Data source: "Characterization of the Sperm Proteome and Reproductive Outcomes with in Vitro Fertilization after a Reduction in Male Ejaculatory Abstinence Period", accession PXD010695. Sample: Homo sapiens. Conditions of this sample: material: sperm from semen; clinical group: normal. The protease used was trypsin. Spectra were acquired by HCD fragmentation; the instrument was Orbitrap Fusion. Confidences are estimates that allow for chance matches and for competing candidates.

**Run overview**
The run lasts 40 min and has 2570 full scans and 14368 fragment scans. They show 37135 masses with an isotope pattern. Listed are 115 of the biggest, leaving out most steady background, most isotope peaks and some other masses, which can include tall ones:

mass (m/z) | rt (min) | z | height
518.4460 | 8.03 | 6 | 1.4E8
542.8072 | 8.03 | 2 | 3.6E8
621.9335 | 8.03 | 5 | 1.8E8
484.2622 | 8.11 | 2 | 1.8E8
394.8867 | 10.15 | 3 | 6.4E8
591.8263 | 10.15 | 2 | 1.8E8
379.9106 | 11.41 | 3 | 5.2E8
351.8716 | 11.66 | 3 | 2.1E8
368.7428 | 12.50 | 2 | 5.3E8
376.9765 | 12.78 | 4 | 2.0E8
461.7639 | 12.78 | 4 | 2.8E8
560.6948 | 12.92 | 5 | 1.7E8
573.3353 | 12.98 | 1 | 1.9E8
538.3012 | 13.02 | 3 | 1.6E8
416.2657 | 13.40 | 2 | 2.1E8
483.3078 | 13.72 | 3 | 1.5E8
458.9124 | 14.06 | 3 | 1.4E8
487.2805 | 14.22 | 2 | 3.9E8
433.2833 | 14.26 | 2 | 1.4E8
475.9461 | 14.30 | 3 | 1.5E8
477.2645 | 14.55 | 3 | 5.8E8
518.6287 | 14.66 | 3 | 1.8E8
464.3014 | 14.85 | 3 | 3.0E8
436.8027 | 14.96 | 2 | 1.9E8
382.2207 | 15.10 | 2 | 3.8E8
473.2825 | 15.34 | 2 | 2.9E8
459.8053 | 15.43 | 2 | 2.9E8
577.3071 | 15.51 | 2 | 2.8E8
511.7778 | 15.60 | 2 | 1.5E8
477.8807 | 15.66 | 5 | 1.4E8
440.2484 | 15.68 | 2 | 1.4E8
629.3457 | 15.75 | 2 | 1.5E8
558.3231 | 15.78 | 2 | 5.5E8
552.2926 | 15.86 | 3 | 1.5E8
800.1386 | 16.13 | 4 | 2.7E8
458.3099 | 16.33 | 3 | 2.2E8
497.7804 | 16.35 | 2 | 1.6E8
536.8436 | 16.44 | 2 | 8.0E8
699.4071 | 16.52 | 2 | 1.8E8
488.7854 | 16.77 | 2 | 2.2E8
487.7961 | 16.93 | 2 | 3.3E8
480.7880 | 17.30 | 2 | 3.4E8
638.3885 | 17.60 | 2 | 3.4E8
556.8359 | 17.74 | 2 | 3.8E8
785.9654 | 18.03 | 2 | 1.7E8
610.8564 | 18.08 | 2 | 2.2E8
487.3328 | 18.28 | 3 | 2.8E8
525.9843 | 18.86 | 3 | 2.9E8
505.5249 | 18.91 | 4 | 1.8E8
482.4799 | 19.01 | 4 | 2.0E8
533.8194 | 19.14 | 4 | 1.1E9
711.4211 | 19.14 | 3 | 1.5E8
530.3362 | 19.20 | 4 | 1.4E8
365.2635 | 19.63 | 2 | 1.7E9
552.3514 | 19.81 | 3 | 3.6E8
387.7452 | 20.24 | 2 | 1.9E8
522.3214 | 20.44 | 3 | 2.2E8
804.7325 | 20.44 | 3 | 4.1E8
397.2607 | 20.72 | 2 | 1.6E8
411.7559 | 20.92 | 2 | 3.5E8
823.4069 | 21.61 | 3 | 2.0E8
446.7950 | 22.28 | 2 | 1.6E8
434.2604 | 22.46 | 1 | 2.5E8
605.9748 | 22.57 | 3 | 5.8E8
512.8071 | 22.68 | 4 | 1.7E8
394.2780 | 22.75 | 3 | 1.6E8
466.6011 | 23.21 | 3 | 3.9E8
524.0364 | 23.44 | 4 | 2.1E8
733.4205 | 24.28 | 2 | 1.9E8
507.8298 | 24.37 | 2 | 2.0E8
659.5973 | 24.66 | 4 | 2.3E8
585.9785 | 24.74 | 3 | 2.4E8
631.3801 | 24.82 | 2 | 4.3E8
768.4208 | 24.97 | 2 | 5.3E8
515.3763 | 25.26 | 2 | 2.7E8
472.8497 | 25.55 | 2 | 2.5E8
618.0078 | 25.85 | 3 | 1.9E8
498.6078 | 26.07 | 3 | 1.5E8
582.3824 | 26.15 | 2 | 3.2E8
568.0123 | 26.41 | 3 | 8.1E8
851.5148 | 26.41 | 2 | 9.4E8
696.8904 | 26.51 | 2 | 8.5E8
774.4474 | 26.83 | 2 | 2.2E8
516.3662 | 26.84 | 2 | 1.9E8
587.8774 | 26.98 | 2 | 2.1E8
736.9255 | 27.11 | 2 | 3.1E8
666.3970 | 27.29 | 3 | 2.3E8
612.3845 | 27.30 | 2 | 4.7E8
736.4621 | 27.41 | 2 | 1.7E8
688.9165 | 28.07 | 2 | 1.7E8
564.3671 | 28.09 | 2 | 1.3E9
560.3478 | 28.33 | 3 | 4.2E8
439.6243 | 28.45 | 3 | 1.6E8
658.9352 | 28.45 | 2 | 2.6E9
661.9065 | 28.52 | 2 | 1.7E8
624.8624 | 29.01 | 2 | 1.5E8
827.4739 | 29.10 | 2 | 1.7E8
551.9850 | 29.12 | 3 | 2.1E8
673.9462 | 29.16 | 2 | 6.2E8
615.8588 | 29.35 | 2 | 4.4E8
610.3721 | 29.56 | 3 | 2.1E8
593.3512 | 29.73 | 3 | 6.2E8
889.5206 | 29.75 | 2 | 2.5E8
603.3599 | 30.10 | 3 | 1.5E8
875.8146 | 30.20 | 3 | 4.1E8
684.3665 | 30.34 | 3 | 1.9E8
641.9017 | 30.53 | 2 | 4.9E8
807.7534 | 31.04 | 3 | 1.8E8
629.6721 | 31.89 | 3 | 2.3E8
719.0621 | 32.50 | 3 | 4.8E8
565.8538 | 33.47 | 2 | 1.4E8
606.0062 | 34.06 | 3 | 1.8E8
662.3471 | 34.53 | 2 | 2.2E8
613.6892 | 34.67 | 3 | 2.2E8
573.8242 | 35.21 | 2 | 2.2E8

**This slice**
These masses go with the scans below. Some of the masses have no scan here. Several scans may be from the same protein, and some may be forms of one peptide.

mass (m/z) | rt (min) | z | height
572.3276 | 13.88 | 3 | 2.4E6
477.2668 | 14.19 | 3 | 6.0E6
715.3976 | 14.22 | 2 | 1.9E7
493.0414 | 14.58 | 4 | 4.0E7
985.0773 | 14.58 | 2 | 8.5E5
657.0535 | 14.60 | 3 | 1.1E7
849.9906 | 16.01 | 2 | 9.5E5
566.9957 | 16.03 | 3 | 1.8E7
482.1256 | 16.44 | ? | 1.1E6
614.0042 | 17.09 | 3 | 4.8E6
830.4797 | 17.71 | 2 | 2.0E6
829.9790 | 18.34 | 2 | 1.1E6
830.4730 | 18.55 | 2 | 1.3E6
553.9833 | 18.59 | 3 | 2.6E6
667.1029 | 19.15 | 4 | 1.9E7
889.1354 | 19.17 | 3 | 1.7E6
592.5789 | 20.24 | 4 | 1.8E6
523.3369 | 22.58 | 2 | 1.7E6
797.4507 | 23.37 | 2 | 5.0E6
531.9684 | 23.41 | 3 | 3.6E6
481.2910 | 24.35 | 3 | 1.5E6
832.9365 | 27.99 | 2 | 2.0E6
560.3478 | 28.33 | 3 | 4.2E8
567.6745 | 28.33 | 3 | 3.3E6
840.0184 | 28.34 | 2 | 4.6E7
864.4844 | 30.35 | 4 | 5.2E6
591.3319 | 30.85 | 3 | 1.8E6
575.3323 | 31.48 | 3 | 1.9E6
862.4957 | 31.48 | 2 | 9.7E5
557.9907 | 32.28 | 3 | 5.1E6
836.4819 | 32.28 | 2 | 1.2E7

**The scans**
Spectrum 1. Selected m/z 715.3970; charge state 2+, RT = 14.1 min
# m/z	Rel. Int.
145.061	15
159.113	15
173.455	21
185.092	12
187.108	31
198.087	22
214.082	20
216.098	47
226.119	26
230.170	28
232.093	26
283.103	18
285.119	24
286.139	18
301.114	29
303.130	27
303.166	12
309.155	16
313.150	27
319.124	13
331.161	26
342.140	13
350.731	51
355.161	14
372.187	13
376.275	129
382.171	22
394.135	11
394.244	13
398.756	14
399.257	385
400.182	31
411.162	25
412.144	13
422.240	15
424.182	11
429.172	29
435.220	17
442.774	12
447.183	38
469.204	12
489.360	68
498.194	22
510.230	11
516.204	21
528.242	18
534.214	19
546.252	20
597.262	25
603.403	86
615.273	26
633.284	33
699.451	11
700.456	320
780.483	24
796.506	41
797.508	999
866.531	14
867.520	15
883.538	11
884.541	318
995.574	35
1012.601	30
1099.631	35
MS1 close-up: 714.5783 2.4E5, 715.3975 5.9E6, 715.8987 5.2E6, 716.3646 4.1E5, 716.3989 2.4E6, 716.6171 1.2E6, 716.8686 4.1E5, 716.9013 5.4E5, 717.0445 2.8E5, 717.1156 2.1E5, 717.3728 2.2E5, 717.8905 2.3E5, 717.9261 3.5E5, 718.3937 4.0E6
Fragment annotation:
376.275 y(1) +K(tmt)
489.360 y(2) +L
603.403 y(3) +N
700.456 y(4) +P
797.508 y(5) +P
884.541 y(6) +S
442.774 y(6) 2+
1012.601 y(7) +Q
1099.631 y(8) +S
187.108 b(2) +VS
331.161 b(4) +GS
546.252 b(6) +SQ
633.284 b(7) +S
780.483 y(5)-NH3
866.531 y(6)-H2O
867.520 y(6)-NH3
995.574 y(7)-NH3
226.119 b(3)-H2O
313.150 b(4)-H2O
400.182 b(5)-H2O
528.242 b(6)-H2O
615.273 b(7)-H2O
159.113 a(2)
303.166 a(4)
145.061 int(SG)
185.092 int(SP)
198.087 int(SQ-H2O)
214.082 int(SGS-H2O)
216.098 int(SQ)
232.093 int(SGS)
285.119 int(SSQ-H2O)
303.130 int(SSQ)
309.155 int(PPN)
319.124 int(SGSS)
422.240 int(PPNL)
230.170 cleaved tag
First choice: VSGSSQSPPNLK(tmt)
Assignment confidence: 99%
Alternatives: n/a
Protein: A-kinase anchor protein 3 (AKAP3, O75969)

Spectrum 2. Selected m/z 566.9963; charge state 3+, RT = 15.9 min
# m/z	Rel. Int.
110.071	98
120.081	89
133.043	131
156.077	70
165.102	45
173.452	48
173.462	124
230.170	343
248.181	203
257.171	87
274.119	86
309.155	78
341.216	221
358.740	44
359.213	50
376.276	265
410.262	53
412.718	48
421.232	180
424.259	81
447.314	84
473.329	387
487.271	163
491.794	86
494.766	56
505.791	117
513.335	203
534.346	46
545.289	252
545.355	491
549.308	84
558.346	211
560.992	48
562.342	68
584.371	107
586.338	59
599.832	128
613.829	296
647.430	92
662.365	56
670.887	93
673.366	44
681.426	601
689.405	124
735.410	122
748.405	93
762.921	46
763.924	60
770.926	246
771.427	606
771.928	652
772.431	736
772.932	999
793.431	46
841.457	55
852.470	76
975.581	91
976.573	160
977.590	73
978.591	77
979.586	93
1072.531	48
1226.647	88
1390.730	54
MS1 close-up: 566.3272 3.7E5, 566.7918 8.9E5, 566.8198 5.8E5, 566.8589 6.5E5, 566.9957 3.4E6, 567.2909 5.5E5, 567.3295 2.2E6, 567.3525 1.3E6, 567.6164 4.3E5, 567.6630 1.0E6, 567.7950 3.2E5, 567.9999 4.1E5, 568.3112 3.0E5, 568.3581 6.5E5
Fragment annotation:
376.276 y(1) +K(tmt)
473.329 y(2) +P
689.405 y(4) +SE
852.470 y(5) +Y
670.887 y(7) 2+ +K(tmt)M
359.213 b(1) +(tmt)-E
358.740 b(2) 2+ +K(tmt)
424.259 b(3) 2+ +M
505.791 b(4) 2+ +Y
549.308 b(5) 2+ +S
1226.647 b(6) +E
613.829 b(6) 2+
560.992 prec-H2O 3+
230.170 cleaved tag
First choice: (tmt)-EK(tmt)MYSEPK(tmt)
Assignment confidence: 99%
Alternatives: n/a
Protein: A-kinase anchor protein 3 (AKAP3, O75969)

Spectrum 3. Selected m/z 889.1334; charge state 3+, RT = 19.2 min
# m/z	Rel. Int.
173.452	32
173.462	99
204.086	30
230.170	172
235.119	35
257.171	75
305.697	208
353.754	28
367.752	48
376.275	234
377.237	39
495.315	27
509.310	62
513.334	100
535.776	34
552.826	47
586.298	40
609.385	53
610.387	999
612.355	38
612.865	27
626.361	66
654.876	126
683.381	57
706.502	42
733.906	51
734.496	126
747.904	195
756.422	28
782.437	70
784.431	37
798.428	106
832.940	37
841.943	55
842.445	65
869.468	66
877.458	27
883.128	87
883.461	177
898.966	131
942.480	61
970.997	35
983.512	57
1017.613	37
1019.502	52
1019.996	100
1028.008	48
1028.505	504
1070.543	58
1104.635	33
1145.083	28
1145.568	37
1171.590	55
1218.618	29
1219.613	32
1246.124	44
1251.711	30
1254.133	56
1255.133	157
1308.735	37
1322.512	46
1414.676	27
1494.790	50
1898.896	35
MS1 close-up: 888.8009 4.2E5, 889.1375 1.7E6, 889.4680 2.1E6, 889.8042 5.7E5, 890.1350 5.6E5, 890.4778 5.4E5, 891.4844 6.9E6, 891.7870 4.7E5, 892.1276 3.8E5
Fragment annotation:
376.275 y(1) +K(tmt)
513.334 y(2) +H
257.171 y(2) 2+
610.387 y(3) +P
305.697 y(3) 2+
782.437 y(5) +GD
869.468 y(6) +S
983.512 y(7) +N
1070.543 y(8) +S
535.776 y(8) 2+
1171.590 y(9) +T
586.298 y(9) 2+
1414.676 y(12) +GGE
1145.083 y(18) 2+
377.237 b(1) +(tmt)-F
734.496 b(2) +K(tmt)
367.752 b(2) 2+
1017.613 b(5) +PGE
509.310 b(5) 2+
1104.635 b(6) +S
552.826 b(6) 2+
1251.711 b(7) +F
626.361 b(7) 2+
1308.735 b(8) +G
654.876 b(8) 2+
683.381 b(9) 2+ +G
1494.790 b(10) +E
747.904 b(10) 2+
798.428 b(11) 2+ +T
841.943 b(12) 2+ +S
898.966 b(13) 2+ +N
942.480 b(14) 2+ +S
970.997 b(15) 2+ +G
1028.505 b(16) 2+ +D
1145.568 b(18) 2+ +PH
832.940 b(12)-H2O 2+
1019.502 b(16)-H2O 2+
1019.996 b(16)-NH3 2+
706.502 a(2)
883.128 prec-H2O 3+
883.461 prec-NH3 3+
235.119 int(PH)
230.170 cleaved tag
842.445 b(12) 2+ isotope
First choice: (tmt)-FK(tmt)PGESFGGETSNSGDPHK(tmt)
Assignment confidence: 99%
Alternatives: n/a
Protein: A-kinase anchor protein 3 (AKAP3, O75969)

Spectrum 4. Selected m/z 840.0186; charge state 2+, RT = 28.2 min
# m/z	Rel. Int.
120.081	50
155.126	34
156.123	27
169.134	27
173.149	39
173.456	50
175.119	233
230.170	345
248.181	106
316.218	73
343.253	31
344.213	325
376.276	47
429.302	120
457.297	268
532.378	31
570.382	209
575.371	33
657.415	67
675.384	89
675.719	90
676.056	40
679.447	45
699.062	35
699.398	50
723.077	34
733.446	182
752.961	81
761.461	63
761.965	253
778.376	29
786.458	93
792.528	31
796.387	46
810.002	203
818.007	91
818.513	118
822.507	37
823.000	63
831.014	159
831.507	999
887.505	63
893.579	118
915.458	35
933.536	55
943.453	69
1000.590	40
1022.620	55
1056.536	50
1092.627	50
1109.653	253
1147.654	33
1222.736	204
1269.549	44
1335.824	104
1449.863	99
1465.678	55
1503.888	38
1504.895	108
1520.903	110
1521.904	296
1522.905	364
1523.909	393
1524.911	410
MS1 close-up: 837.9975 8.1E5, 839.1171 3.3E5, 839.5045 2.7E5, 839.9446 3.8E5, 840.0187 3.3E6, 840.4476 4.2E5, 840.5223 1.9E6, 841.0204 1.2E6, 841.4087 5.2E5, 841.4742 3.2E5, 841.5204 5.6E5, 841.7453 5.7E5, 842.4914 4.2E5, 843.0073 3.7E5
Fragment annotation:
175.119 y(1) +R
532.378 y(2) +K(tmt)
679.447 y(3) +F
792.528 y(4) +I
893.579 y(5) +T
1022.620 y(6) +E
1109.653 y(7) +S
1222.736 y(8) +L
1335.824 y(9) +L
344.213 b(1) +(tmt)-N
457.297 b(2) +L
570.382 b(3) +L
657.415 b(4) +S
786.458 b(5) +E
887.505 b(6) +T
1000.590 b(7) +I
1147.654 b(8) +F
752.961 b(9) 2+ +K(tmt)
1092.627 y(7)-NH3
316.218 a(1)
429.302 a(2)
831.014 prec-H2O 2+
831.507 prec-NH3 2+
120.081 imm(F)
230.170 cleaved tag
First choice: (tmt)-NLLSETIFK(tmt)R
Assignment confidence: 99%
Alternatives: n/a
Protein: A-kinase anchor protein 3 (AKAP3, O75969)

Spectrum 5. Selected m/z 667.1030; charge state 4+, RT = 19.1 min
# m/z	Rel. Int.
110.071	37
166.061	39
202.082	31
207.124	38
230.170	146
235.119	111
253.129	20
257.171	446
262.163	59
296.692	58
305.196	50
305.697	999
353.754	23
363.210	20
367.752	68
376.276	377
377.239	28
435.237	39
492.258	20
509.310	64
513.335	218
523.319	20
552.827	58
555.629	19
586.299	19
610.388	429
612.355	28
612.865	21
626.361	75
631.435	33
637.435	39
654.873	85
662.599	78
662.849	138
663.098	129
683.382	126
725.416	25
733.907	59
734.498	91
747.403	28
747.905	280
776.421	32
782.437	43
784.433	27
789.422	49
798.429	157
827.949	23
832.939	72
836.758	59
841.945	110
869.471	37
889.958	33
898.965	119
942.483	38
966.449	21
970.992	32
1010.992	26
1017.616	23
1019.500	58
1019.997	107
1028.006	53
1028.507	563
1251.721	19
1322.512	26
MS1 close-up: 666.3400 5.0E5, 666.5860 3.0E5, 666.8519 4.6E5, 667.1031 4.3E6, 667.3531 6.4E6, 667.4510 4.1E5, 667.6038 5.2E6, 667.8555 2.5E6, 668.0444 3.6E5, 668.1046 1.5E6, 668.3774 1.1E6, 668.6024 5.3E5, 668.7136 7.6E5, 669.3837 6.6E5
The same neutral mass as scan 3, at another charge and at about the same time. The peaks in common include scan 3's y(1), y(2), y(2) 2+, y(3), y(3) 2+, y(5), y(6) and y(9) 2+.
Fragment annotation:
376.276 y(1) +K(tmt)
513.335 y(2) +H
257.171 y(2) 2+
610.388 y(3) +P
305.697 y(3) 2+
725.416 y(4) +D
363.210 y(4) 2+
782.437 y(5) +G
869.471 y(6) +S
435.237 y(6) 2+
492.258 y(7) 2+ +N
586.299 y(9) 2+ +TS
966.449 y(17) 2+
377.239 b(1) +(tmt)-F
734.498 b(2) +K(tmt)
367.752 b(2) 2+
1017.616 b(5) +PGE
509.310 b(5) 2+
552.827 b(6) 2+ +S
1251.721 b(7) +F
626.361 b(7) 2+
654.873 b(8) 2+ +G
683.382 b(9) 2+ +G
747.905 b(10) 2+ +E
798.429 b(11) 2+ +T
841.945 b(12) 2+ +S
898.965 b(13) 2+ +N
942.483 b(14) 2+ +S
970.992 b(15) 2+ +G
1028.507 b(16) 2+ +D
789.422 b(11)-H2O 2+
832.939 b(12)-H2O 2+
889.958 b(13)-H2O 2+
1019.500 b(16)-H2O 2+
1019.997 b(16)-NH3 2+
662.599 prec-H2O 4+
662.849 prec-NH3 4+
202.082 int(SN)
207.124 int(PH-CO)
235.119 int(PH)
110.071 imm(H)
230.170 cleaved tag
663.098 prec-NH3 4+ isotope
First choice: (tmt)-FK(tmt)PGESFGGETSNSGDPHK(tmt)
Assignment confidence: 99%
Alternatives: n/a
Protein: A-kinase anchor protein 3 (AKAP3, O75969)

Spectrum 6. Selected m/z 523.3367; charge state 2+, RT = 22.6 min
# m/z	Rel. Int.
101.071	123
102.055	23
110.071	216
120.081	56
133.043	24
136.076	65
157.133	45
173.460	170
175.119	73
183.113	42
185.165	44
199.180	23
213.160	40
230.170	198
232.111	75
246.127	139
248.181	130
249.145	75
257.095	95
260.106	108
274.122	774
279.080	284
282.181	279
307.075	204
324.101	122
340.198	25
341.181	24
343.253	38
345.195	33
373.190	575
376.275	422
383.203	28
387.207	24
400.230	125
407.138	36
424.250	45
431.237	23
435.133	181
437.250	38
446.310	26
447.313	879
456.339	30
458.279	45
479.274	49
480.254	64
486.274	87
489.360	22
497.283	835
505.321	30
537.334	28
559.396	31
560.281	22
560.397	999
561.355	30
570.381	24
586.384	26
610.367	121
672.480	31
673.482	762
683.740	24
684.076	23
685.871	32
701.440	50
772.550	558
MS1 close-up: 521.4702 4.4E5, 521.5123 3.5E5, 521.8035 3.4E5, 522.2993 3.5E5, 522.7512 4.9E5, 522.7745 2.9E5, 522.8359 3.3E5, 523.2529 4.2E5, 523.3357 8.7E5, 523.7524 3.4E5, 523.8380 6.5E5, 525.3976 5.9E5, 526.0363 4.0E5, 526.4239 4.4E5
Fragment annotation:
376.275 y(1) +K(tmt)
447.313 y(2) +A
560.397 y(3) +I
673.482 y(4) +I
772.550 y(5) +V
274.122 b(2) +LC(cam)
373.190 b(3) +V
486.274 b(4) +I
458.279 y(6)-NH3 2+
246.127 a(2)
345.195 a(3)
185.165 int(VI-CO)
213.160 int(VI)
232.111 int(C(cam)V-CO)
260.106 int(C(cam)V)
133.043 imm(C(cam))
230.170 cleaved tag
First choice: LC(cam)VIIAK(tmt)
Assignment confidence: 95%
Alternatives: n/a
Protein: A-kinase anchor protein 3 (AKAP3, O75969)

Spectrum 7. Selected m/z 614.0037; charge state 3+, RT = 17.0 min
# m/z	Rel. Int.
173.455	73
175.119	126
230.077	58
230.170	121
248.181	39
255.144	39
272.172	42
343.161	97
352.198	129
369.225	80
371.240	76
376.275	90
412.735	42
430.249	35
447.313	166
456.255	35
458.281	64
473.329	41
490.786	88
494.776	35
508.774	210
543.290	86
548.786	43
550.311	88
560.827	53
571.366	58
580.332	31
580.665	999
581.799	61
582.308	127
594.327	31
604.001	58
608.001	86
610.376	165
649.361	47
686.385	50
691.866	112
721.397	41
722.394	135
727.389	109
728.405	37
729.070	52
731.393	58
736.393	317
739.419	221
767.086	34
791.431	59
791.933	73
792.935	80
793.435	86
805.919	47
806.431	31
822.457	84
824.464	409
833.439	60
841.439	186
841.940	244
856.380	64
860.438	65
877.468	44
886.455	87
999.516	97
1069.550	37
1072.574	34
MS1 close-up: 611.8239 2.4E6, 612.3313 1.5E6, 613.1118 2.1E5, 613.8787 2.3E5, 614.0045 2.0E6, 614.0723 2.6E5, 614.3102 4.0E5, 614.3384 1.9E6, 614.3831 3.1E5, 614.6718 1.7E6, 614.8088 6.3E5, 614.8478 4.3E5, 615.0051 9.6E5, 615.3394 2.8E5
Fragment annotation:
175.119 y(1) +R
272.172 y(2) +P
369.225 y(3) +P
456.255 y(4) +S
543.290 y(5) +S
824.464 y(8) +PLA
412.735 y(8) 2+
490.786 y(9) 2+ +R
691.866 y(12) 2+ +LC(cam)E
458.281 b(1) +(tmt)-K(succ)
571.366 b(2) +L
731.393 b(3) +C(cam)
860.438 b(4) +E
508.774 b(5) 2+ +R
649.361 b(8) 2+ +PLA
736.393 b(10) 2+ +SS
833.439 b(12) 2+ +PP
255.144 y(2)-NH3
352.198 y(3)-NH3
999.516 b(5)-NH3
548.786 b(6)-NH3 2+
727.389 b(10)-H2O 2+
608.001 prec-H2O 3+
343.161 int(ASSP)
230.170 cleaved tag
First choice: (tmt)-K(succ)LC(cam)ERPLASSPPR
Assignment confidence: 90%
Alternatives: n/a
Protein: A-kinase anchor protein 3 (AKAP3, O75969)

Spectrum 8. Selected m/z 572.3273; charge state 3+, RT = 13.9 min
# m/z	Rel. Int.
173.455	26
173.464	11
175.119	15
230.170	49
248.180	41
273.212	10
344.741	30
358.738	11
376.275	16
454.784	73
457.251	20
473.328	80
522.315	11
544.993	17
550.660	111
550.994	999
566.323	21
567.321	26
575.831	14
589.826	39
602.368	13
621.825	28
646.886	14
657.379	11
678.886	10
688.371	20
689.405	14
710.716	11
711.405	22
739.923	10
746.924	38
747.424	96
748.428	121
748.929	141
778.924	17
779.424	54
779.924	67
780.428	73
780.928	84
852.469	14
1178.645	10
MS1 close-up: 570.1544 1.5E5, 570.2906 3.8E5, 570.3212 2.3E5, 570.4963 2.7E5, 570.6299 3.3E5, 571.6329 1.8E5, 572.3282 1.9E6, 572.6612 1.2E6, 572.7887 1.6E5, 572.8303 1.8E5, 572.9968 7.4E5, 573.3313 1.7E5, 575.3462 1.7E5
Compared with scan 2, the neutral mass is about 15.99 Da heavier. Shared peaks include scan 2's b(2) 2+, y(1), y(2), y(4) and y(5). Moved by the same mass, divided by the ion's charge: that scan's b(6) 2+ to 621.825, y(7) 2+ to 678.886.
Fragment annotation:
376.275 y(1) +K(tmt)
473.328 y(2) +P
602.368 y(3) +E
689.405 y(4) +S
852.469 y(5) +Y
678.886 y(7) 2+ +K(tmt)M(ox)
358.738 b(2) 2+ +(tmt)-EK(tmt)
621.825 b(6) 2+
646.886 y(7)-CH4SO 2+
1178.645 b(6)-CH4SO
550.994 prec-CH4SO 3+
566.323 prec-H2O 3+
230.170 cleaved tag
First choice: (tmt)-EK(tmt)M(ox)YSEPK(tmt)
Assignment confidence: 90%
Alternatives: n/a
Protein: A-kinase anchor protein 3 (AKAP3, O75969)

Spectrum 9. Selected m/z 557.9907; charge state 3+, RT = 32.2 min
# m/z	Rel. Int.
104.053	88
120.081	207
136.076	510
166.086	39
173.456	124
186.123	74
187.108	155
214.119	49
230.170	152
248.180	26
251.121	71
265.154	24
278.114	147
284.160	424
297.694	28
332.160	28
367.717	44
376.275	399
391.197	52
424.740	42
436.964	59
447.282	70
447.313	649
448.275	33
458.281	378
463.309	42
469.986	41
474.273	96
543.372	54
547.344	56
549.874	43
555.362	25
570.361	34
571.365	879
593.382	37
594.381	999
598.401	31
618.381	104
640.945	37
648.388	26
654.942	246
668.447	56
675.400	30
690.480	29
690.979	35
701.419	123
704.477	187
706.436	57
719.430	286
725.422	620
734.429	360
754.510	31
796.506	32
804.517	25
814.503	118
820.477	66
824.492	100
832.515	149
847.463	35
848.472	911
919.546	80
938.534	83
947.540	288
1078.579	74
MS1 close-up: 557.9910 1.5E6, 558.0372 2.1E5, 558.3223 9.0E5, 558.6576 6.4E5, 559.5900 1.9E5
Fragment annotation:
376.275 y(1) +K(tmt)
447.313 y(2) +A
594.381 y(3) +F
297.694 y(3) 2+
725.422 y(4) +M
824.492 y(5) +V
938.534 y(6) +N
458.281 b(1) +(tmt)-K(succ)
571.365 b(2) +L
734.429 b(3) +Y
367.717 b(3) 2+
848.472 b(4) +N
424.740 b(4) 2+
947.540 b(5) +V
474.273 b(5) 2+
1078.579 b(6) +M
543.372 a(2)
706.436 a(3)
820.477 a(4)
919.546 a(5)
186.123 int(NV-CO)
214.119 int(NV)
278.114 int(YN)
391.197 int(LYN)
104.053 imm(M)
120.081 imm(F)
136.076 imm(Y)
230.170 cleaved tag
First choice: (tmt)-K(succ)LYNVMFAK(tmt)
Assignment confidence: 90%
Alternatives: n/a
Protein: A-kinase anchor protein 3 (AKAP3, O75969)

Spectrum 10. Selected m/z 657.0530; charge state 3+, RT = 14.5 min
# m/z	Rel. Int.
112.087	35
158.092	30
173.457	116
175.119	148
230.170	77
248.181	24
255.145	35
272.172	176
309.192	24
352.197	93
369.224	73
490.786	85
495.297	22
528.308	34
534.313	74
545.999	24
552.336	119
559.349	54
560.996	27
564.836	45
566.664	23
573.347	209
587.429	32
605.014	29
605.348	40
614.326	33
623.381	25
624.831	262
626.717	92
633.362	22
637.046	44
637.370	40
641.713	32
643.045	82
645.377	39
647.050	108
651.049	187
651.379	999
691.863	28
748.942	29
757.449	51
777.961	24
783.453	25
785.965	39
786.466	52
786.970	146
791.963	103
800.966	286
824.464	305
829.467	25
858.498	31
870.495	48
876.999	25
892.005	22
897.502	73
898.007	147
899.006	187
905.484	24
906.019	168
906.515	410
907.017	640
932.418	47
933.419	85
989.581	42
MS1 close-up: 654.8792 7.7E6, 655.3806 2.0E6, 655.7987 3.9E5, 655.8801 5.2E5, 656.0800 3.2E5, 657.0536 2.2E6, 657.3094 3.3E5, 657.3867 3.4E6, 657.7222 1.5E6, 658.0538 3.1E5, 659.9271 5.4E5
Compared with scan 7, the neutral mass is about 129.15 Da heavier. Shared peaks include that scan's y(1), y(2), y(3), y(8), y(9) 2+ and y(12) 2+. Shifted by that mass, divided by the ion's charge: scan 7's b(1) to 587.429, b(4) to 989.581, b(5) 2+ to 573.347, b(10) 2+ to 800.966.
Fragment annotation:
175.119 y(1) +R
272.172 y(2) +P
369.224 y(3) +P
614.326 y(6) +ASS
824.464 y(8) +PL
490.786 y(9) 2+ +R
691.863 y(12) 2+ +LC(cam)E
587.429 b(1) +(tmt)-K(tmt)
989.581 b(4) +LC(cam)E
495.297 b(4) 2+
573.347 b(5) 2+ +R
757.449 b(9) 2+
800.966 b(10) 2+ +S
158.092 y(1)-NH3
255.145 y(2)-NH3
352.197 y(3)-NH3
564.836 b(5)-NH3 2+
748.942 b(9)-NH3 2+
791.963 b(10)-H2O 2+
651.049 prec-H2O 3+
651.379 prec-NH3 3+
112.087 imm(R-NH3)
230.170 cleaved tag
First choice: (tmt)-K(tmt)LC(cam)ERPLASSPPR
Assignment confidence: 99%
Alternatives: n/a
Protein: A-kinase anchor protein 3 (AKAP3, O75969)

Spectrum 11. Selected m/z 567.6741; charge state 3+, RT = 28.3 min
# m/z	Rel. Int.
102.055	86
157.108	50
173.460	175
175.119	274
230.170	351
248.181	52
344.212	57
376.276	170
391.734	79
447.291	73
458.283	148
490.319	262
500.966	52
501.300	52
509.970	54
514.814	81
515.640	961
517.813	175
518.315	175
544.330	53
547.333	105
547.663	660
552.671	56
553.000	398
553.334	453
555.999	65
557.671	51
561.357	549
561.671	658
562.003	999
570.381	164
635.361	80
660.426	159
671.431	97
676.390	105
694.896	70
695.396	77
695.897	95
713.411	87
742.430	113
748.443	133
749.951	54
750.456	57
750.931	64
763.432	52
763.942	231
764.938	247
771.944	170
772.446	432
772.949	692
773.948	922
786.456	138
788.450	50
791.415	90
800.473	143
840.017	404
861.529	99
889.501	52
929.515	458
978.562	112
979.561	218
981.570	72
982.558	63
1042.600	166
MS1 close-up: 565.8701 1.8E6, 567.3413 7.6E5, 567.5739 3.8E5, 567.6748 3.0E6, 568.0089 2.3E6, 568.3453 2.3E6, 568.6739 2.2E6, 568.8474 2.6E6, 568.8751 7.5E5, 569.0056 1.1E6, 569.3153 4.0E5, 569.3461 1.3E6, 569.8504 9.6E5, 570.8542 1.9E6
Fragment annotation: no ion series assigned
First choice: unknown

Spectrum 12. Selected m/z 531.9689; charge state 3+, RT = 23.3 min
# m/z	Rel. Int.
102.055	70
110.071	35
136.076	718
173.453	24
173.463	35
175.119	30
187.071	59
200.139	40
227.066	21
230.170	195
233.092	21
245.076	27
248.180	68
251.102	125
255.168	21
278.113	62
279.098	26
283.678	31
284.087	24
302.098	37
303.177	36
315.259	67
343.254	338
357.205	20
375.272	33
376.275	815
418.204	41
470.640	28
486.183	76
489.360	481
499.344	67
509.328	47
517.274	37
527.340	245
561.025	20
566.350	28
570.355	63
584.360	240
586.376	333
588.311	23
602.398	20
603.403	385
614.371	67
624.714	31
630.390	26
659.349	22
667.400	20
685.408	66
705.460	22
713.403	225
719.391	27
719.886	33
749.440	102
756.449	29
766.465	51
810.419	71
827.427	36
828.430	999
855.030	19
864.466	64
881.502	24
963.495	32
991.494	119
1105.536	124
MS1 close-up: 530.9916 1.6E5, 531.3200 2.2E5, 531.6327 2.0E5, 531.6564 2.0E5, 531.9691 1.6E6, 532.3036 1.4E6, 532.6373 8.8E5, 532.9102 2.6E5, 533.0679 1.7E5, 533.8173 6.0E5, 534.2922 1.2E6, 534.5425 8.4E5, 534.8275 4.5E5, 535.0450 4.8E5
Fragment annotation:
376.275 y(1) +K(tmt)
489.360 y(2) +L
603.403 y(3) +N
766.465 y(4) +Y
343.254 b(1) +(tmt)-L
527.340 b(3) +PS
584.360 b(4) +G
713.403 b(5) +E
828.430 b(6) +D
991.494 b(7) +Y
1105.536 b(8) +N
586.376 y(3)-NH3
749.440 y(4)-NH3
864.466 y(5)-NH3
509.328 b(3)-H2O
566.350 b(4)-H2O
810.419 b(6)-H2O
315.259 a(1)
499.344 a(3)
685.408 a(5)
963.495 a(7)
187.071 int(GE)
227.066 int(ED-H2O)
245.076 int(ED)
251.102 int(DY-CO)
278.113 int(YN)
279.098 int(DY)
284.087 int(GED-H2O)
302.098 int(GED)
486.183 int(PSGED)
102.055 imm(E)
136.076 imm(Y)
230.170 cleaved tag
First choice: (tmt)-LPSGEDYNLK(tmt)
Assignment confidence: 99%
Alternatives: n/a
Protein: Protein SGT1 homolog (SUGT1, Q9Y2Z0)

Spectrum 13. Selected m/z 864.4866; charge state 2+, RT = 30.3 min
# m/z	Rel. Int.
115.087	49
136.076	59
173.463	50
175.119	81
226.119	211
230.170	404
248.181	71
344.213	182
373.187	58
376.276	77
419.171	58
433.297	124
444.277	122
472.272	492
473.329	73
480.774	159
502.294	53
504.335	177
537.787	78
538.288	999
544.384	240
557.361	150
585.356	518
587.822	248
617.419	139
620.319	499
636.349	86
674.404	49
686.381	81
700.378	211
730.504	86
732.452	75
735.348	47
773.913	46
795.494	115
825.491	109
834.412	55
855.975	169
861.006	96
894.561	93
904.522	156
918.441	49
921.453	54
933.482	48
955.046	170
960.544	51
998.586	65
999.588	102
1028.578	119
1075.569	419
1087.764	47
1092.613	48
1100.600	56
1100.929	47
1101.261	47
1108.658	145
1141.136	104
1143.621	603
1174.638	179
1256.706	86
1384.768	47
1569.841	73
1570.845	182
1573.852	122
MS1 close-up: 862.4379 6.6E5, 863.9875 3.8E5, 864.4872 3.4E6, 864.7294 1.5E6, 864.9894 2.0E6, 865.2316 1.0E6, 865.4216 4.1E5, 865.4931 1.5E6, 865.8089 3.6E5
Fragment annotation:
175.119 y(1) +R
620.319 y(5)
735.348 y(6) +D
834.412 y(7) +V
933.482 y(8) +V
1143.621 y(10) +PL
1256.706 y(11) +L
1384.768 y(12) +Q
344.213 b(1) +(tmt)-N
472.272 b(2) +Q
585.356 b(3) +L
795.494 b(5) +PL
894.561 b(6) +V
1108.658 b(8) +VD
419.171 y(3)-NH3
444.277 a(2)
557.361 a(3)
855.975 prec-NH3 2+
230.170 cleaved tag
First choice: (tmt)-NQLPLVVDAIC(cam)TR
Assignment confidence: 99%
Alternatives: n/a
Protein: Rabankyrin-5 (ANKFY1, Q9P2R3)
Likely co-fragmented peptide: (tmt)-EK(tmt)EDDVPQFTSAGENFDK(tmt)LLAGK(tmt) [z=4] - y(1) 376.276, y(2) 433.297, y(3) 504.335, y(4) 617.419, y(5) 730.504, b(4) 960.544, b(5) 1075.569, y(6) 1087.764, b(6) 1174.638

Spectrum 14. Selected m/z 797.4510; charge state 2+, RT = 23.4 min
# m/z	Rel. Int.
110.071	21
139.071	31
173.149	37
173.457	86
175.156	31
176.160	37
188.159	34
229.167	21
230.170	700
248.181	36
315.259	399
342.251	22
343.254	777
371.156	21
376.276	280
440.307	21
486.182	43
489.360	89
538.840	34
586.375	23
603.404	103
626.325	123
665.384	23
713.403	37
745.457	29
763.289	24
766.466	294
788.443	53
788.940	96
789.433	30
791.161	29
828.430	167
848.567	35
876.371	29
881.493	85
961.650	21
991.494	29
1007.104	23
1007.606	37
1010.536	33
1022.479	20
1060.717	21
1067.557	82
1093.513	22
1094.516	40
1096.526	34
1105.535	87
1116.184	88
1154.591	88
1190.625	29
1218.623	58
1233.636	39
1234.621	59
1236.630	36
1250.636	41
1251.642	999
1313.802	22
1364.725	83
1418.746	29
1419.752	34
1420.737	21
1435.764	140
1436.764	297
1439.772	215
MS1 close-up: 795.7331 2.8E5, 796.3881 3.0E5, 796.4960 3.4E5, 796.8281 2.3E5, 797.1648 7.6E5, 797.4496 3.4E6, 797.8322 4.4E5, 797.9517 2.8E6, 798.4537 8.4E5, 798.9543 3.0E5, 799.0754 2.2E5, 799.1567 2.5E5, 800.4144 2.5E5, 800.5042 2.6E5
The same neutral mass as scan 12, at another charge and at about the same time. Shared peaks include scan 12's b(5), b(6), b(7), b(8), y(1), y(2), y(3) and y(4).
Fragment annotation:
376.276 y(1) +K(tmt)
489.360 y(2) +L
603.404 y(3) +N
766.466 y(4) +Y
881.493 y(5) +D
1010.536 y(6) +E
1067.557 y(7) +G
1154.591 y(8) +S
1251.642 y(9) +P
626.325 y(9) 2+
343.254 b(1) +(tmt)-L
440.307 b(2) +P
713.403 b(5) +SGE
828.430 b(6) +D
991.494 b(7) +Y
1105.535 b(8) +N
1218.623 b(9) +L
586.375 y(3)-NH3
1233.636 y(9)-H2O
1234.621 y(9)-NH3
315.259 a(1)
1190.625 a(9)
788.443 prec-H2O 2+
788.940 prec-NH3 2+
371.156 int(PSGE)
486.182 int(PSGED)
230.170 cleaved tag
First choice: (tmt)-LPSGEDYNLK(tmt)
Assignment confidence: 99%
Alternatives: n/a
Protein: Protein SGT1 homolog (SUGT1, Q9Y2Z0)

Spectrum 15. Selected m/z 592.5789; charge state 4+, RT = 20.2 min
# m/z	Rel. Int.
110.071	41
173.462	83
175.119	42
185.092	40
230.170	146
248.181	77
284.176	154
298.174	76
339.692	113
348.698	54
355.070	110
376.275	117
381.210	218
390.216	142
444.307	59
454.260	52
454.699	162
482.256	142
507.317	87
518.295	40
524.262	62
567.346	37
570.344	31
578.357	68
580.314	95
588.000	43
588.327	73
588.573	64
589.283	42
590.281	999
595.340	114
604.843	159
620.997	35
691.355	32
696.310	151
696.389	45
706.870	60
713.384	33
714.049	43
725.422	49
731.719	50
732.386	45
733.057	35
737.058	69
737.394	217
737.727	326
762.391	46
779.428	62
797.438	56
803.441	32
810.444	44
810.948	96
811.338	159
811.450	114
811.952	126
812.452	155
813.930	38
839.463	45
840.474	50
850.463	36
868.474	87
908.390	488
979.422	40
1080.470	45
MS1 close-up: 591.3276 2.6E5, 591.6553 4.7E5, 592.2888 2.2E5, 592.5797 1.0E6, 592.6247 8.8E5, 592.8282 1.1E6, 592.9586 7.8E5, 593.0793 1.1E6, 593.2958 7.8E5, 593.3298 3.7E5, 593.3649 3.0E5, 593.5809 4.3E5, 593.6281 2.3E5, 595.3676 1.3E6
Fragment annotation:
376.275 y(1) +K(tmt)
507.317 y(2) +M
578.357 y(3) +A
725.422 y(4) +F
839.463 y(5) +N
604.843 y(8) 2+ +RNV
590.281 b(4)
580.314 b(7) 2+ +PK(tmt)N(deam)
620.997 b(13) 3+
706.870 b(9)-NH3 2+
588.327 prec-NH3 4+
570.344 int(DPK(tmt))
230.170 cleaved tag
588.573 prec-NH3 4+ isotope
First choice: (tmt)-GMGDPK(tmt)N(deam)RNVNFAMK(tmt)
Assignment confidence: 85%
Alternatives: something else (prob. 15%)
Protein: A-kinase anchor protein 3 (AKAP3, O75969)

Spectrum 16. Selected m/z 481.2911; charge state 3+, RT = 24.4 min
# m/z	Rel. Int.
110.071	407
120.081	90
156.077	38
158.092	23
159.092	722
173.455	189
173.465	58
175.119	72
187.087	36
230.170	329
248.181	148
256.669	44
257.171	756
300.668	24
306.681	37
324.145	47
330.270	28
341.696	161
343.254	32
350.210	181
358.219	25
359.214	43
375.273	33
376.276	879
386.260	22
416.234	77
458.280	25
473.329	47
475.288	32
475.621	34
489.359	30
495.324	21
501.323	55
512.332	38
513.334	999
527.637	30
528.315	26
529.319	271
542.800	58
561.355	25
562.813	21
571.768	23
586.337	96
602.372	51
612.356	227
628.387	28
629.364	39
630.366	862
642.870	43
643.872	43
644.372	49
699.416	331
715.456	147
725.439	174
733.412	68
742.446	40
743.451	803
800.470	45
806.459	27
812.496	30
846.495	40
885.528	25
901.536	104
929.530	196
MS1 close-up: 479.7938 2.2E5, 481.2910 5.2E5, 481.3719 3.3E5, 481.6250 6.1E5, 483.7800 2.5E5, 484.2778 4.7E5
Fragment annotation:
376.276 y(1) +K(tmt)
513.334 y(2) +H
257.171 y(2) 2+
699.416 y(3) +W
350.210 y(3) 2+
812.496 y(4) +L
359.214 b(1) +(tmt)-E
416.234 b(2) +G
529.319 b(3) +L
630.366 b(4) +T
743.451 b(5) +L
929.530 b(6) +W
495.324 y(2)-H2O
341.696 y(3)-NH3 2+
612.356 b(4)-H2O
725.439 b(5)-H2O
501.323 a(3)
602.372 a(4)
715.456 a(5)
901.536 a(6)
475.288 prec-H2O 3+
324.145 int(WH)
110.071 imm(H)
159.092 imm(W)
230.170 cleaved tag
475.621 prec-H2O 3+ isotope
First choice: (tmt)-EGLTLWHK(tmt)
Assignment confidence: 99%
Alternatives: n/a
Protein: A-kinase anchor protein 3 (AKAP3, O75969)

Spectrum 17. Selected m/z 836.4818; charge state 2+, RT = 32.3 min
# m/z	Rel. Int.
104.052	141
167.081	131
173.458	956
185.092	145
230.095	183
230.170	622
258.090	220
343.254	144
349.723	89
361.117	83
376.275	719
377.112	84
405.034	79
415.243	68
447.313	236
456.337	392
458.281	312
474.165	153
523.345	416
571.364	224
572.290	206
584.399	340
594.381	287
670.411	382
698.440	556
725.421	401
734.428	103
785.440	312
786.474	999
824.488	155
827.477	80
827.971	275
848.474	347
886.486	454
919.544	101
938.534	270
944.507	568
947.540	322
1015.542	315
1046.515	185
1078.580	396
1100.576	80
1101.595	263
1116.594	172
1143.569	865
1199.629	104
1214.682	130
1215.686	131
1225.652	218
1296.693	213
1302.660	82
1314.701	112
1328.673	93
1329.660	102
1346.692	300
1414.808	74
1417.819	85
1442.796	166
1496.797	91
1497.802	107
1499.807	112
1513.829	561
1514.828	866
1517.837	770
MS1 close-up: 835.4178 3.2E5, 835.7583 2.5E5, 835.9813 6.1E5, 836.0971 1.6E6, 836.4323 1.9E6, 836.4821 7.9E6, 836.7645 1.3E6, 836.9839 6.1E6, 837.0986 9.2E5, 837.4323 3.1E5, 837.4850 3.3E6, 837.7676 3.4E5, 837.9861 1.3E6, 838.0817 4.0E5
Same neutral mass as scan 9, at another charge and at about the same time. The peaks in common include scan 9's b(5), b(6), y(1), y(2), y(3), y(4), y(5) and y(6).
Fragment annotation:
376.275 y(1) +K(tmt)
447.313 y(2) +A
594.381 y(3) +F
725.421 y(4) +M
824.488 y(5) +V
938.534 y(6) +N
1101.595 y(7) +Y
1214.682 y(8) +L
458.281 b(1) +(tmt)-K(succ)
571.364 b(2) +L
734.428 b(3) +Y
848.474 b(4) +N
947.540 b(5) +V
1078.580 b(6) +M
1225.652 b(7) +F
1296.693 b(8) +A
919.544 a(5)
827.477 prec-H2O 2+
827.971 prec-NH3 2+
104.052 imm(M)
230.170 cleaved tag
1215.686 y(8) isotope
First choice: (tmt)-K(succ)LYNVMFAK(tmt)
Assignment confidence: 90%
Alternatives: n/a
Protein: A-kinase anchor protein 3 (AKAP3, O75969)

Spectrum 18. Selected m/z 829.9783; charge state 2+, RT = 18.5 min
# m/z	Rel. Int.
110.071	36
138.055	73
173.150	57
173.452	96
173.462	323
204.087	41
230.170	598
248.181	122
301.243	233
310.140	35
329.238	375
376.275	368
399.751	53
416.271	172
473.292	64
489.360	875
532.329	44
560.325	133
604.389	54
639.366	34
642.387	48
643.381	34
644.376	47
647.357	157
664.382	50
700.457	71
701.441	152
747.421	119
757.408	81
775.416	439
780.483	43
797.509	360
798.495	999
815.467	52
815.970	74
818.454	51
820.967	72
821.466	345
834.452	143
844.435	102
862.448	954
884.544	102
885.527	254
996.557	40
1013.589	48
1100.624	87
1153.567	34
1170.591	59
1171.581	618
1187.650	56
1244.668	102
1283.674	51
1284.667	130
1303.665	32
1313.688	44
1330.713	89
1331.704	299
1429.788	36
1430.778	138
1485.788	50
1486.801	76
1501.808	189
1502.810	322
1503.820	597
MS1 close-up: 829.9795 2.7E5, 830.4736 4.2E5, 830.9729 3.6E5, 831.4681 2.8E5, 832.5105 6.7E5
Relative to scan 1, the neutral mass is about 229.16 Da heavier. The peaks in common include scan 1's y(1), y(2), y(4), y(5) and y(6). Shifted by that mass: scan 1's b(2) to 416.271, b(4) to 560.325, b(6) to 775.416, b(7) to 862.448.
Fragment annotation:
376.275 y(1) +K(tmt)
489.360 y(2) +L
700.457 y(4) +PN
797.509 y(5) +P
884.544 y(6) +S
1330.713 y(11)
329.238 b(1) +(tmt)-V
416.271 b(2) +S
473.292 b(3) +G
560.325 b(4) +S
647.357 b(5) +S
775.416 b(6) +Q
862.448 b(7) +S
1170.591 b(10) +PPN
1283.674 b(11) +L
780.483 y(5)-NH3
1313.688 y(11)-NH3
757.408 b(6)-H2O
844.435 b(7)-H2O
1153.567 b(10)-NH3
301.243 a(1)
532.329 a(4)
747.421 a(6)
834.452 a(7)
820.967 prec-H2O 2+
821.466 prec-NH3 2+
230.170 cleaved tag
First choice: (tmt)-VSGSSQSPPNLK(tmt)
Assignment confidence: 99%
Alternatives: n/a
Protein: A-kinase anchor protein 3 (AKAP3, O75969)

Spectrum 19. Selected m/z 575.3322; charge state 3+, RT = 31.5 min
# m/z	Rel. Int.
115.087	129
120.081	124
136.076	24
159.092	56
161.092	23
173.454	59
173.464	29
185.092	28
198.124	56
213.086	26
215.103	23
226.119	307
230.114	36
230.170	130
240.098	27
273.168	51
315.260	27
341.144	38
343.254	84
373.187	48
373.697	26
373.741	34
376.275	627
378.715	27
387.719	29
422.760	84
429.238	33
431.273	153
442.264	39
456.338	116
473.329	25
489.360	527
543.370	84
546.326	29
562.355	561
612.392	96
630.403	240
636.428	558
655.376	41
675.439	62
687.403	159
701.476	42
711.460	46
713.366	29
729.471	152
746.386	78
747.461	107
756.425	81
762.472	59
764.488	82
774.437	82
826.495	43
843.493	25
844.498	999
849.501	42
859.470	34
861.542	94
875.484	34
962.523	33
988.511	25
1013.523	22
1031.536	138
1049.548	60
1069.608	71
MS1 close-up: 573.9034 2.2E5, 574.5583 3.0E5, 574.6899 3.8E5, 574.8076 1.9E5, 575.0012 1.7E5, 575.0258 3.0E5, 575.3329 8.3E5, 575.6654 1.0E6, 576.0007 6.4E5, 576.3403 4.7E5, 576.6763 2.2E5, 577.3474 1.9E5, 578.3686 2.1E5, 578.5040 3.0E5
Fragment annotation:
376.275 y(1) +K(tmt)
562.355 y(2) +W
675.439 y(3) +I
762.472 y(4) +S
849.501 y(5) +S
687.403 b(4)
774.437 b(5) +S
875.484 b(6) +T
962.523 b(7) +S
1049.548 b(8) +S
273.168 y(2)-NH3 2+
756.425 b(5)-H2O
1031.536 b(8)-H2O
546.326 a(3)
159.092 imm(W)
230.170 cleaved tag
First choice: (tmt)-TGWISTSSIWK(tmt)
Assignment confidence: 99%
Alternatives: n/a
Protein: Isoleucine--tRNA ligase, mitochondrial (IARS2, Q9NSE4)

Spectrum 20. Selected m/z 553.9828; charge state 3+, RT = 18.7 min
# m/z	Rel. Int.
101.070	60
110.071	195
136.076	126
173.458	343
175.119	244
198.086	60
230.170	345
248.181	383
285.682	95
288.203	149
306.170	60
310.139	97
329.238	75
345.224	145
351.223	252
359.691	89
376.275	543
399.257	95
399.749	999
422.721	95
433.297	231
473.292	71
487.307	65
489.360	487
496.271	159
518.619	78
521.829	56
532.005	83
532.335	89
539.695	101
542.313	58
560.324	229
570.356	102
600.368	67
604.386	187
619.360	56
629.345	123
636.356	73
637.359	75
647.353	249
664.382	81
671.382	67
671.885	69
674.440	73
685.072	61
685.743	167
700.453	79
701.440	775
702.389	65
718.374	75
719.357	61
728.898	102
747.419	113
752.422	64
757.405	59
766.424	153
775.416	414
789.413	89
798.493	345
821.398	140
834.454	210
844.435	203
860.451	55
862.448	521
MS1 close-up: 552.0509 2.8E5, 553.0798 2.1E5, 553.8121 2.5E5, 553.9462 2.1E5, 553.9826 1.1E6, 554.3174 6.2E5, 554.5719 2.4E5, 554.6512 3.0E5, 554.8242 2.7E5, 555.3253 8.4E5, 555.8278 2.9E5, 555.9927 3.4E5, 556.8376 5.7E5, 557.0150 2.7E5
Against scan 18, the neutral mass is about 0.98 Da heavier. Recurring here: scan 18's b(1), b(3), b(4), b(5), b(6), b(7), y(1) and y(2). Moved by the same mass: scan 18's y(4) to 701.440, y(5) to 798.493.
Fragment annotation:
376.275 y(1) +K(tmt)
489.360 y(2) +L
604.386 y(3) +N(deam)
701.440 y(4) +P
351.223 y(4) 2+
798.493 y(5) +P
399.749 y(5) 2+
329.238 b(1) +(tmt)-V
473.292 b(3) +SG
560.324 b(4) +S
647.353 b(5) +S
775.416 b(6) +Q
862.448 b(7) +S
542.313 b(4)-H2O
629.345 b(5)-H2O
757.405 b(6)-H2O
844.435 b(7)-H2O
619.360 a(5)
747.419 a(6)
834.454 a(7)
310.139 int(PPN(deam))
101.070 imm(Q)
230.170 cleaved tag
First choice: (tmt)-VSGSSQSPPN(deam)LK(tmt)
Assignment confidence: 99%
Alternatives: n/a
Protein: A-kinase anchor protein 3 (AKAP3, O75969)

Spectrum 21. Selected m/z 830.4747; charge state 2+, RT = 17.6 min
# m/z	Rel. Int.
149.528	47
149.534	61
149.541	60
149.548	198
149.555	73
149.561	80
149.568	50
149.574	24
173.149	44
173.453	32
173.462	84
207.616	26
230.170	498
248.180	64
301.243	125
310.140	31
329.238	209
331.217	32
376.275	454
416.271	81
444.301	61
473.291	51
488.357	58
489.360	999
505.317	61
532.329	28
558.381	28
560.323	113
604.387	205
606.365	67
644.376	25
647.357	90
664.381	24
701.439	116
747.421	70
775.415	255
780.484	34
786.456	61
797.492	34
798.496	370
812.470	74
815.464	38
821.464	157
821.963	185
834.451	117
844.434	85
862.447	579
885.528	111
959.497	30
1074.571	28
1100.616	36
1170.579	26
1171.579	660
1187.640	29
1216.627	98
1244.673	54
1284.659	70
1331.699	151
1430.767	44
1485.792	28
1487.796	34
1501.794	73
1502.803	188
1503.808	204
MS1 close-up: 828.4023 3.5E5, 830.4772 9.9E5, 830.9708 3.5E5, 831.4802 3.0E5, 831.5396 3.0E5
Same neutral mass as scan 20, at another charge. The peaks in common include that scan's b(5), b(6), b(7), y(1), y(2), y(3), y(4) and y(5).
Fragment annotation:
376.275 y(1) +K(tmt)
489.360 y(2) +L
604.387 y(3) +N(deam)
701.439 y(4) +P
798.496 y(5) +P
885.528 y(6) +S
1100.616 y(8) +SQ
1187.640 y(9) +S
1244.673 y(10) +G
1331.699 y(11) +S
329.238 b(1) +(tmt)-V
416.271 b(2) +S
473.291 b(3) +G
560.323 b(4) +S
647.357 b(5) +S
775.415 b(6) +Q
862.447 b(7) +S
959.497 b(8) +P
1171.579 b(10) +PN(deam)
1284.659 b(11) +L
844.434 b(7)-H2O
301.243 a(1)
532.329 a(4)
747.421 a(6)
834.451 a(7)
821.464 prec-H2O 2+
821.963 prec-NH3 2+
310.140 int(PPN(deam))
230.170 cleaved tag
First choice: (tmt)-VSGSSQSPPN(deam)LK(tmt)
Assignment confidence: 99%
Alternatives: n/a
Protein: A-kinase anchor protein 3 (AKAP3, O75969)

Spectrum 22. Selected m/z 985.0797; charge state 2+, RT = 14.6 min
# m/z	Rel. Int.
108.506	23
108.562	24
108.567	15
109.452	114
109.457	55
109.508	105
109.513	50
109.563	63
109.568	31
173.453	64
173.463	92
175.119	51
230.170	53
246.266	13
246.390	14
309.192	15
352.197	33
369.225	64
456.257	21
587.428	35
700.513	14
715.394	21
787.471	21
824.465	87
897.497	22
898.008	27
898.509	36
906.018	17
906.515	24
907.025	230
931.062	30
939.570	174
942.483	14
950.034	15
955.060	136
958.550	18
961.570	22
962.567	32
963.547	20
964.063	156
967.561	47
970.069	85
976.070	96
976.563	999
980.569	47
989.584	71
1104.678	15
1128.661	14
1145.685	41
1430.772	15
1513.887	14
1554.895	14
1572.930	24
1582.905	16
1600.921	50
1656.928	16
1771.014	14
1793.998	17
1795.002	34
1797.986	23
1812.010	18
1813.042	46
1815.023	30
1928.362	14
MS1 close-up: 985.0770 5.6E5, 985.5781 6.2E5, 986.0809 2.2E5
The same neutral mass as scan 10, in a different charge state and at about the same time. Recurring here: scan 10's b(1), b(4), y(1), y(3) and y(8).
Fragment annotation:
175.119 y(1) +R
369.225 y(3) +PP
456.257 y(4) +S
824.465 y(8)
980.569 y(9) +R
587.428 b(1) +(tmt)-K(tmt)
700.513 b(2) +L
989.584 b(4) +C(cam)E
1145.685 b(5) +R
1513.887 b(9)
1600.921 b(10) +S
898.008 b(12) 2+ +PP
352.197 y(3)-NH3
962.567 y(9)-H2O
963.547 y(9)-NH3
1128.661 b(5)-NH3
1582.905 b(10)-H2O
1572.930 a(10)
976.070 prec-H2O 2+
976.563 prec-NH3 2+
230.170 cleaved tag
898.509 b(12) 2+ isotope
First choice: (tmt)-K(tmt)LC(cam)ERPLASSPPR
Assignment confidence: 99%
Alternatives: n/a
Protein: A-kinase anchor protein 3 (AKAP3, O75969)

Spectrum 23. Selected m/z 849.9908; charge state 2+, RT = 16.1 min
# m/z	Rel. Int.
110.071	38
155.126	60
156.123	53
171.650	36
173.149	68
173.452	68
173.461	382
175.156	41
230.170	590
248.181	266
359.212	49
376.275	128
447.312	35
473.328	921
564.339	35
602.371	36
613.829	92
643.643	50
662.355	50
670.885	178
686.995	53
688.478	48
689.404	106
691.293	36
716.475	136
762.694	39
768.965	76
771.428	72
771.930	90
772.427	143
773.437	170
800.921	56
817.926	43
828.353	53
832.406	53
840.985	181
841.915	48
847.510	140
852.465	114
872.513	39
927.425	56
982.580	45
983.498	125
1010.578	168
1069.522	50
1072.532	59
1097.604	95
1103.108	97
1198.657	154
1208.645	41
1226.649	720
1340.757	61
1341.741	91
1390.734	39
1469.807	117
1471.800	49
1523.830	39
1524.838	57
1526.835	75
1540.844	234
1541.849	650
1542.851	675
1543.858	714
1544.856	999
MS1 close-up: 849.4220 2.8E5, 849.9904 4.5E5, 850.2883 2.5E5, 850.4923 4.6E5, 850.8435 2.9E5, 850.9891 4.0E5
The same neutral mass as scan 2, at another charge and at about the same time. Recurring here: scan 2's b(1), b(6), b(6) 2+, y(1), y(2), y(4), y(5) and y(7) 2+.
Fragment annotation:
376.275 y(1) +K(tmt)
473.328 y(2) +P
602.371 y(3) +E
689.404 y(4) +S
852.465 y(5) +Y
983.498 y(6) +M
1340.757 y(7) +K(tmt)
670.885 y(7) 2+
359.212 b(1) +(tmt)-E
716.475 b(2) +K(tmt)
847.510 b(3) +M
1010.578 b(4) +Y
1097.604 b(5) +S
1226.649 b(6) +E
613.829 b(6) 2+
662.355 b(7) 2+ +P
1208.645 b(6)-H2O
688.478 a(2)
982.580 a(4)
1198.657 a(6)
840.985 prec-H2O 2+
230.170 cleaved tag
First choice: (tmt)-EK(tmt)MYSEPK(tmt)
Assignment confidence: 99%
Alternatives: n/a
Protein: A-kinase anchor protein 3 (AKAP3, O75969)

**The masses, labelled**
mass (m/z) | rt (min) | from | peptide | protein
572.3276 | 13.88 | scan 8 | (tmt)-EK(tmt)M(ox)YSEPK(tmt) | AKAP3
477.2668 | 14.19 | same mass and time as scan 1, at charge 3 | VSGSSQSPPNLK(tmt) | AKAP3
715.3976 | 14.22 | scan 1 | VSGSSQSPPNLK(tmt) | AKAP3
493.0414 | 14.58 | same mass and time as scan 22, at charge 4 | (tmt)-K(tmt)LC(cam)ERPLASSPPR | AKAP3
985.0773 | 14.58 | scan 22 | (tmt)-K(tmt)LC(cam)ERPLASSPPR | AKAP3
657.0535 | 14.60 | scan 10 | (tmt)-K(tmt)LC(cam)ERPLASSPPR | AKAP3
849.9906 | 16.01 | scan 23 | (tmt)-EK(tmt)MYSEPK(tmt) | AKAP3
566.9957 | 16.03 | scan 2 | (tmt)-EK(tmt)MYSEPK(tmt) | AKAP3
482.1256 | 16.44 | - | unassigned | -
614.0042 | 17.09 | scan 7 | (tmt)-K(succ)LC(cam)ERPLASSPPR | AKAP3
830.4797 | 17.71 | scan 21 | (tmt)-VSGSSQSPPN(deam)LK(tmt) | AKAP3
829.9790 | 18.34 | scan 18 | (tmt)-VSGSSQSPPNLK(tmt) | AKAP3
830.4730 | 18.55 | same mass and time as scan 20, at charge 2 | (tmt)-VSGSSQSPPN(deam)LK(tmt) | AKAP3
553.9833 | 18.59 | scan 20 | (tmt)-VSGSSQSPPN(deam)LK(tmt) | AKAP3
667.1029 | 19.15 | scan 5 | (tmt)-FK(tmt)PGESFGGETSNSGDPHK(tmt) | AKAP3
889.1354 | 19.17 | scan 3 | (tmt)-FK(tmt)PGESFGGETSNSGDPHK(tmt) | AKAP3
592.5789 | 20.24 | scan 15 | (tmt)-GMGDPK(tmt)N(deam)RNVNFAMK(tmt) | AKAP3
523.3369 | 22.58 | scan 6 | LC(cam)VIIAK(tmt) | AKAP3
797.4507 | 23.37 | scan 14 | (tmt)-LPSGEDYNLK(tmt) | SUGT1
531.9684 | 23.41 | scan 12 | (tmt)-LPSGEDYNLK(tmt) | SUGT1
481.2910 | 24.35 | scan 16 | (tmt)-EGLTLWHK(tmt) | AKAP3
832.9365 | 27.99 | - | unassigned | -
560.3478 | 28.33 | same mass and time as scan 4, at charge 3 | (tmt)-NLLSETIFK(tmt)R | AKAP3
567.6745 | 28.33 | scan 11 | unassigned | -
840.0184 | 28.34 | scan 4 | (tmt)-NLLSETIFK(tmt)R | AKAP3
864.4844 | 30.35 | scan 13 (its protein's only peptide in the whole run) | (tmt)-NQLPLVVDAIC(cam)TR | ANKFY1 (rests on one peptide)
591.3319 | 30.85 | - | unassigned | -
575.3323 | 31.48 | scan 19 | (tmt)-TGWISTSSIWK(tmt) | IARS2
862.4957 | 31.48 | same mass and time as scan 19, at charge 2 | (tmt)-TGWISTSSIWK(tmt) | IARS2
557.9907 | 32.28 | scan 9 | (tmt)-K(succ)LYNVMFAK(tmt) | AKAP3
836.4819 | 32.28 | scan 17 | (tmt)-K(succ)LYNVMFAK(tmt) | AKAP3

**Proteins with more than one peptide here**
- Scans 1, 2, 3, 4, 5, 6, 7, 8, 9, 10, 15, 16, 17, 18, 20, 21, 22 and 23: 9 peptides of A-kinase anchor protein 3 (AKAP3, O75969). These scans cover residues 61-79, 202-213, 380-388, 411-425, 432-439, 456-463, 600-609, 627-639 and 680-686 of its 853 residues.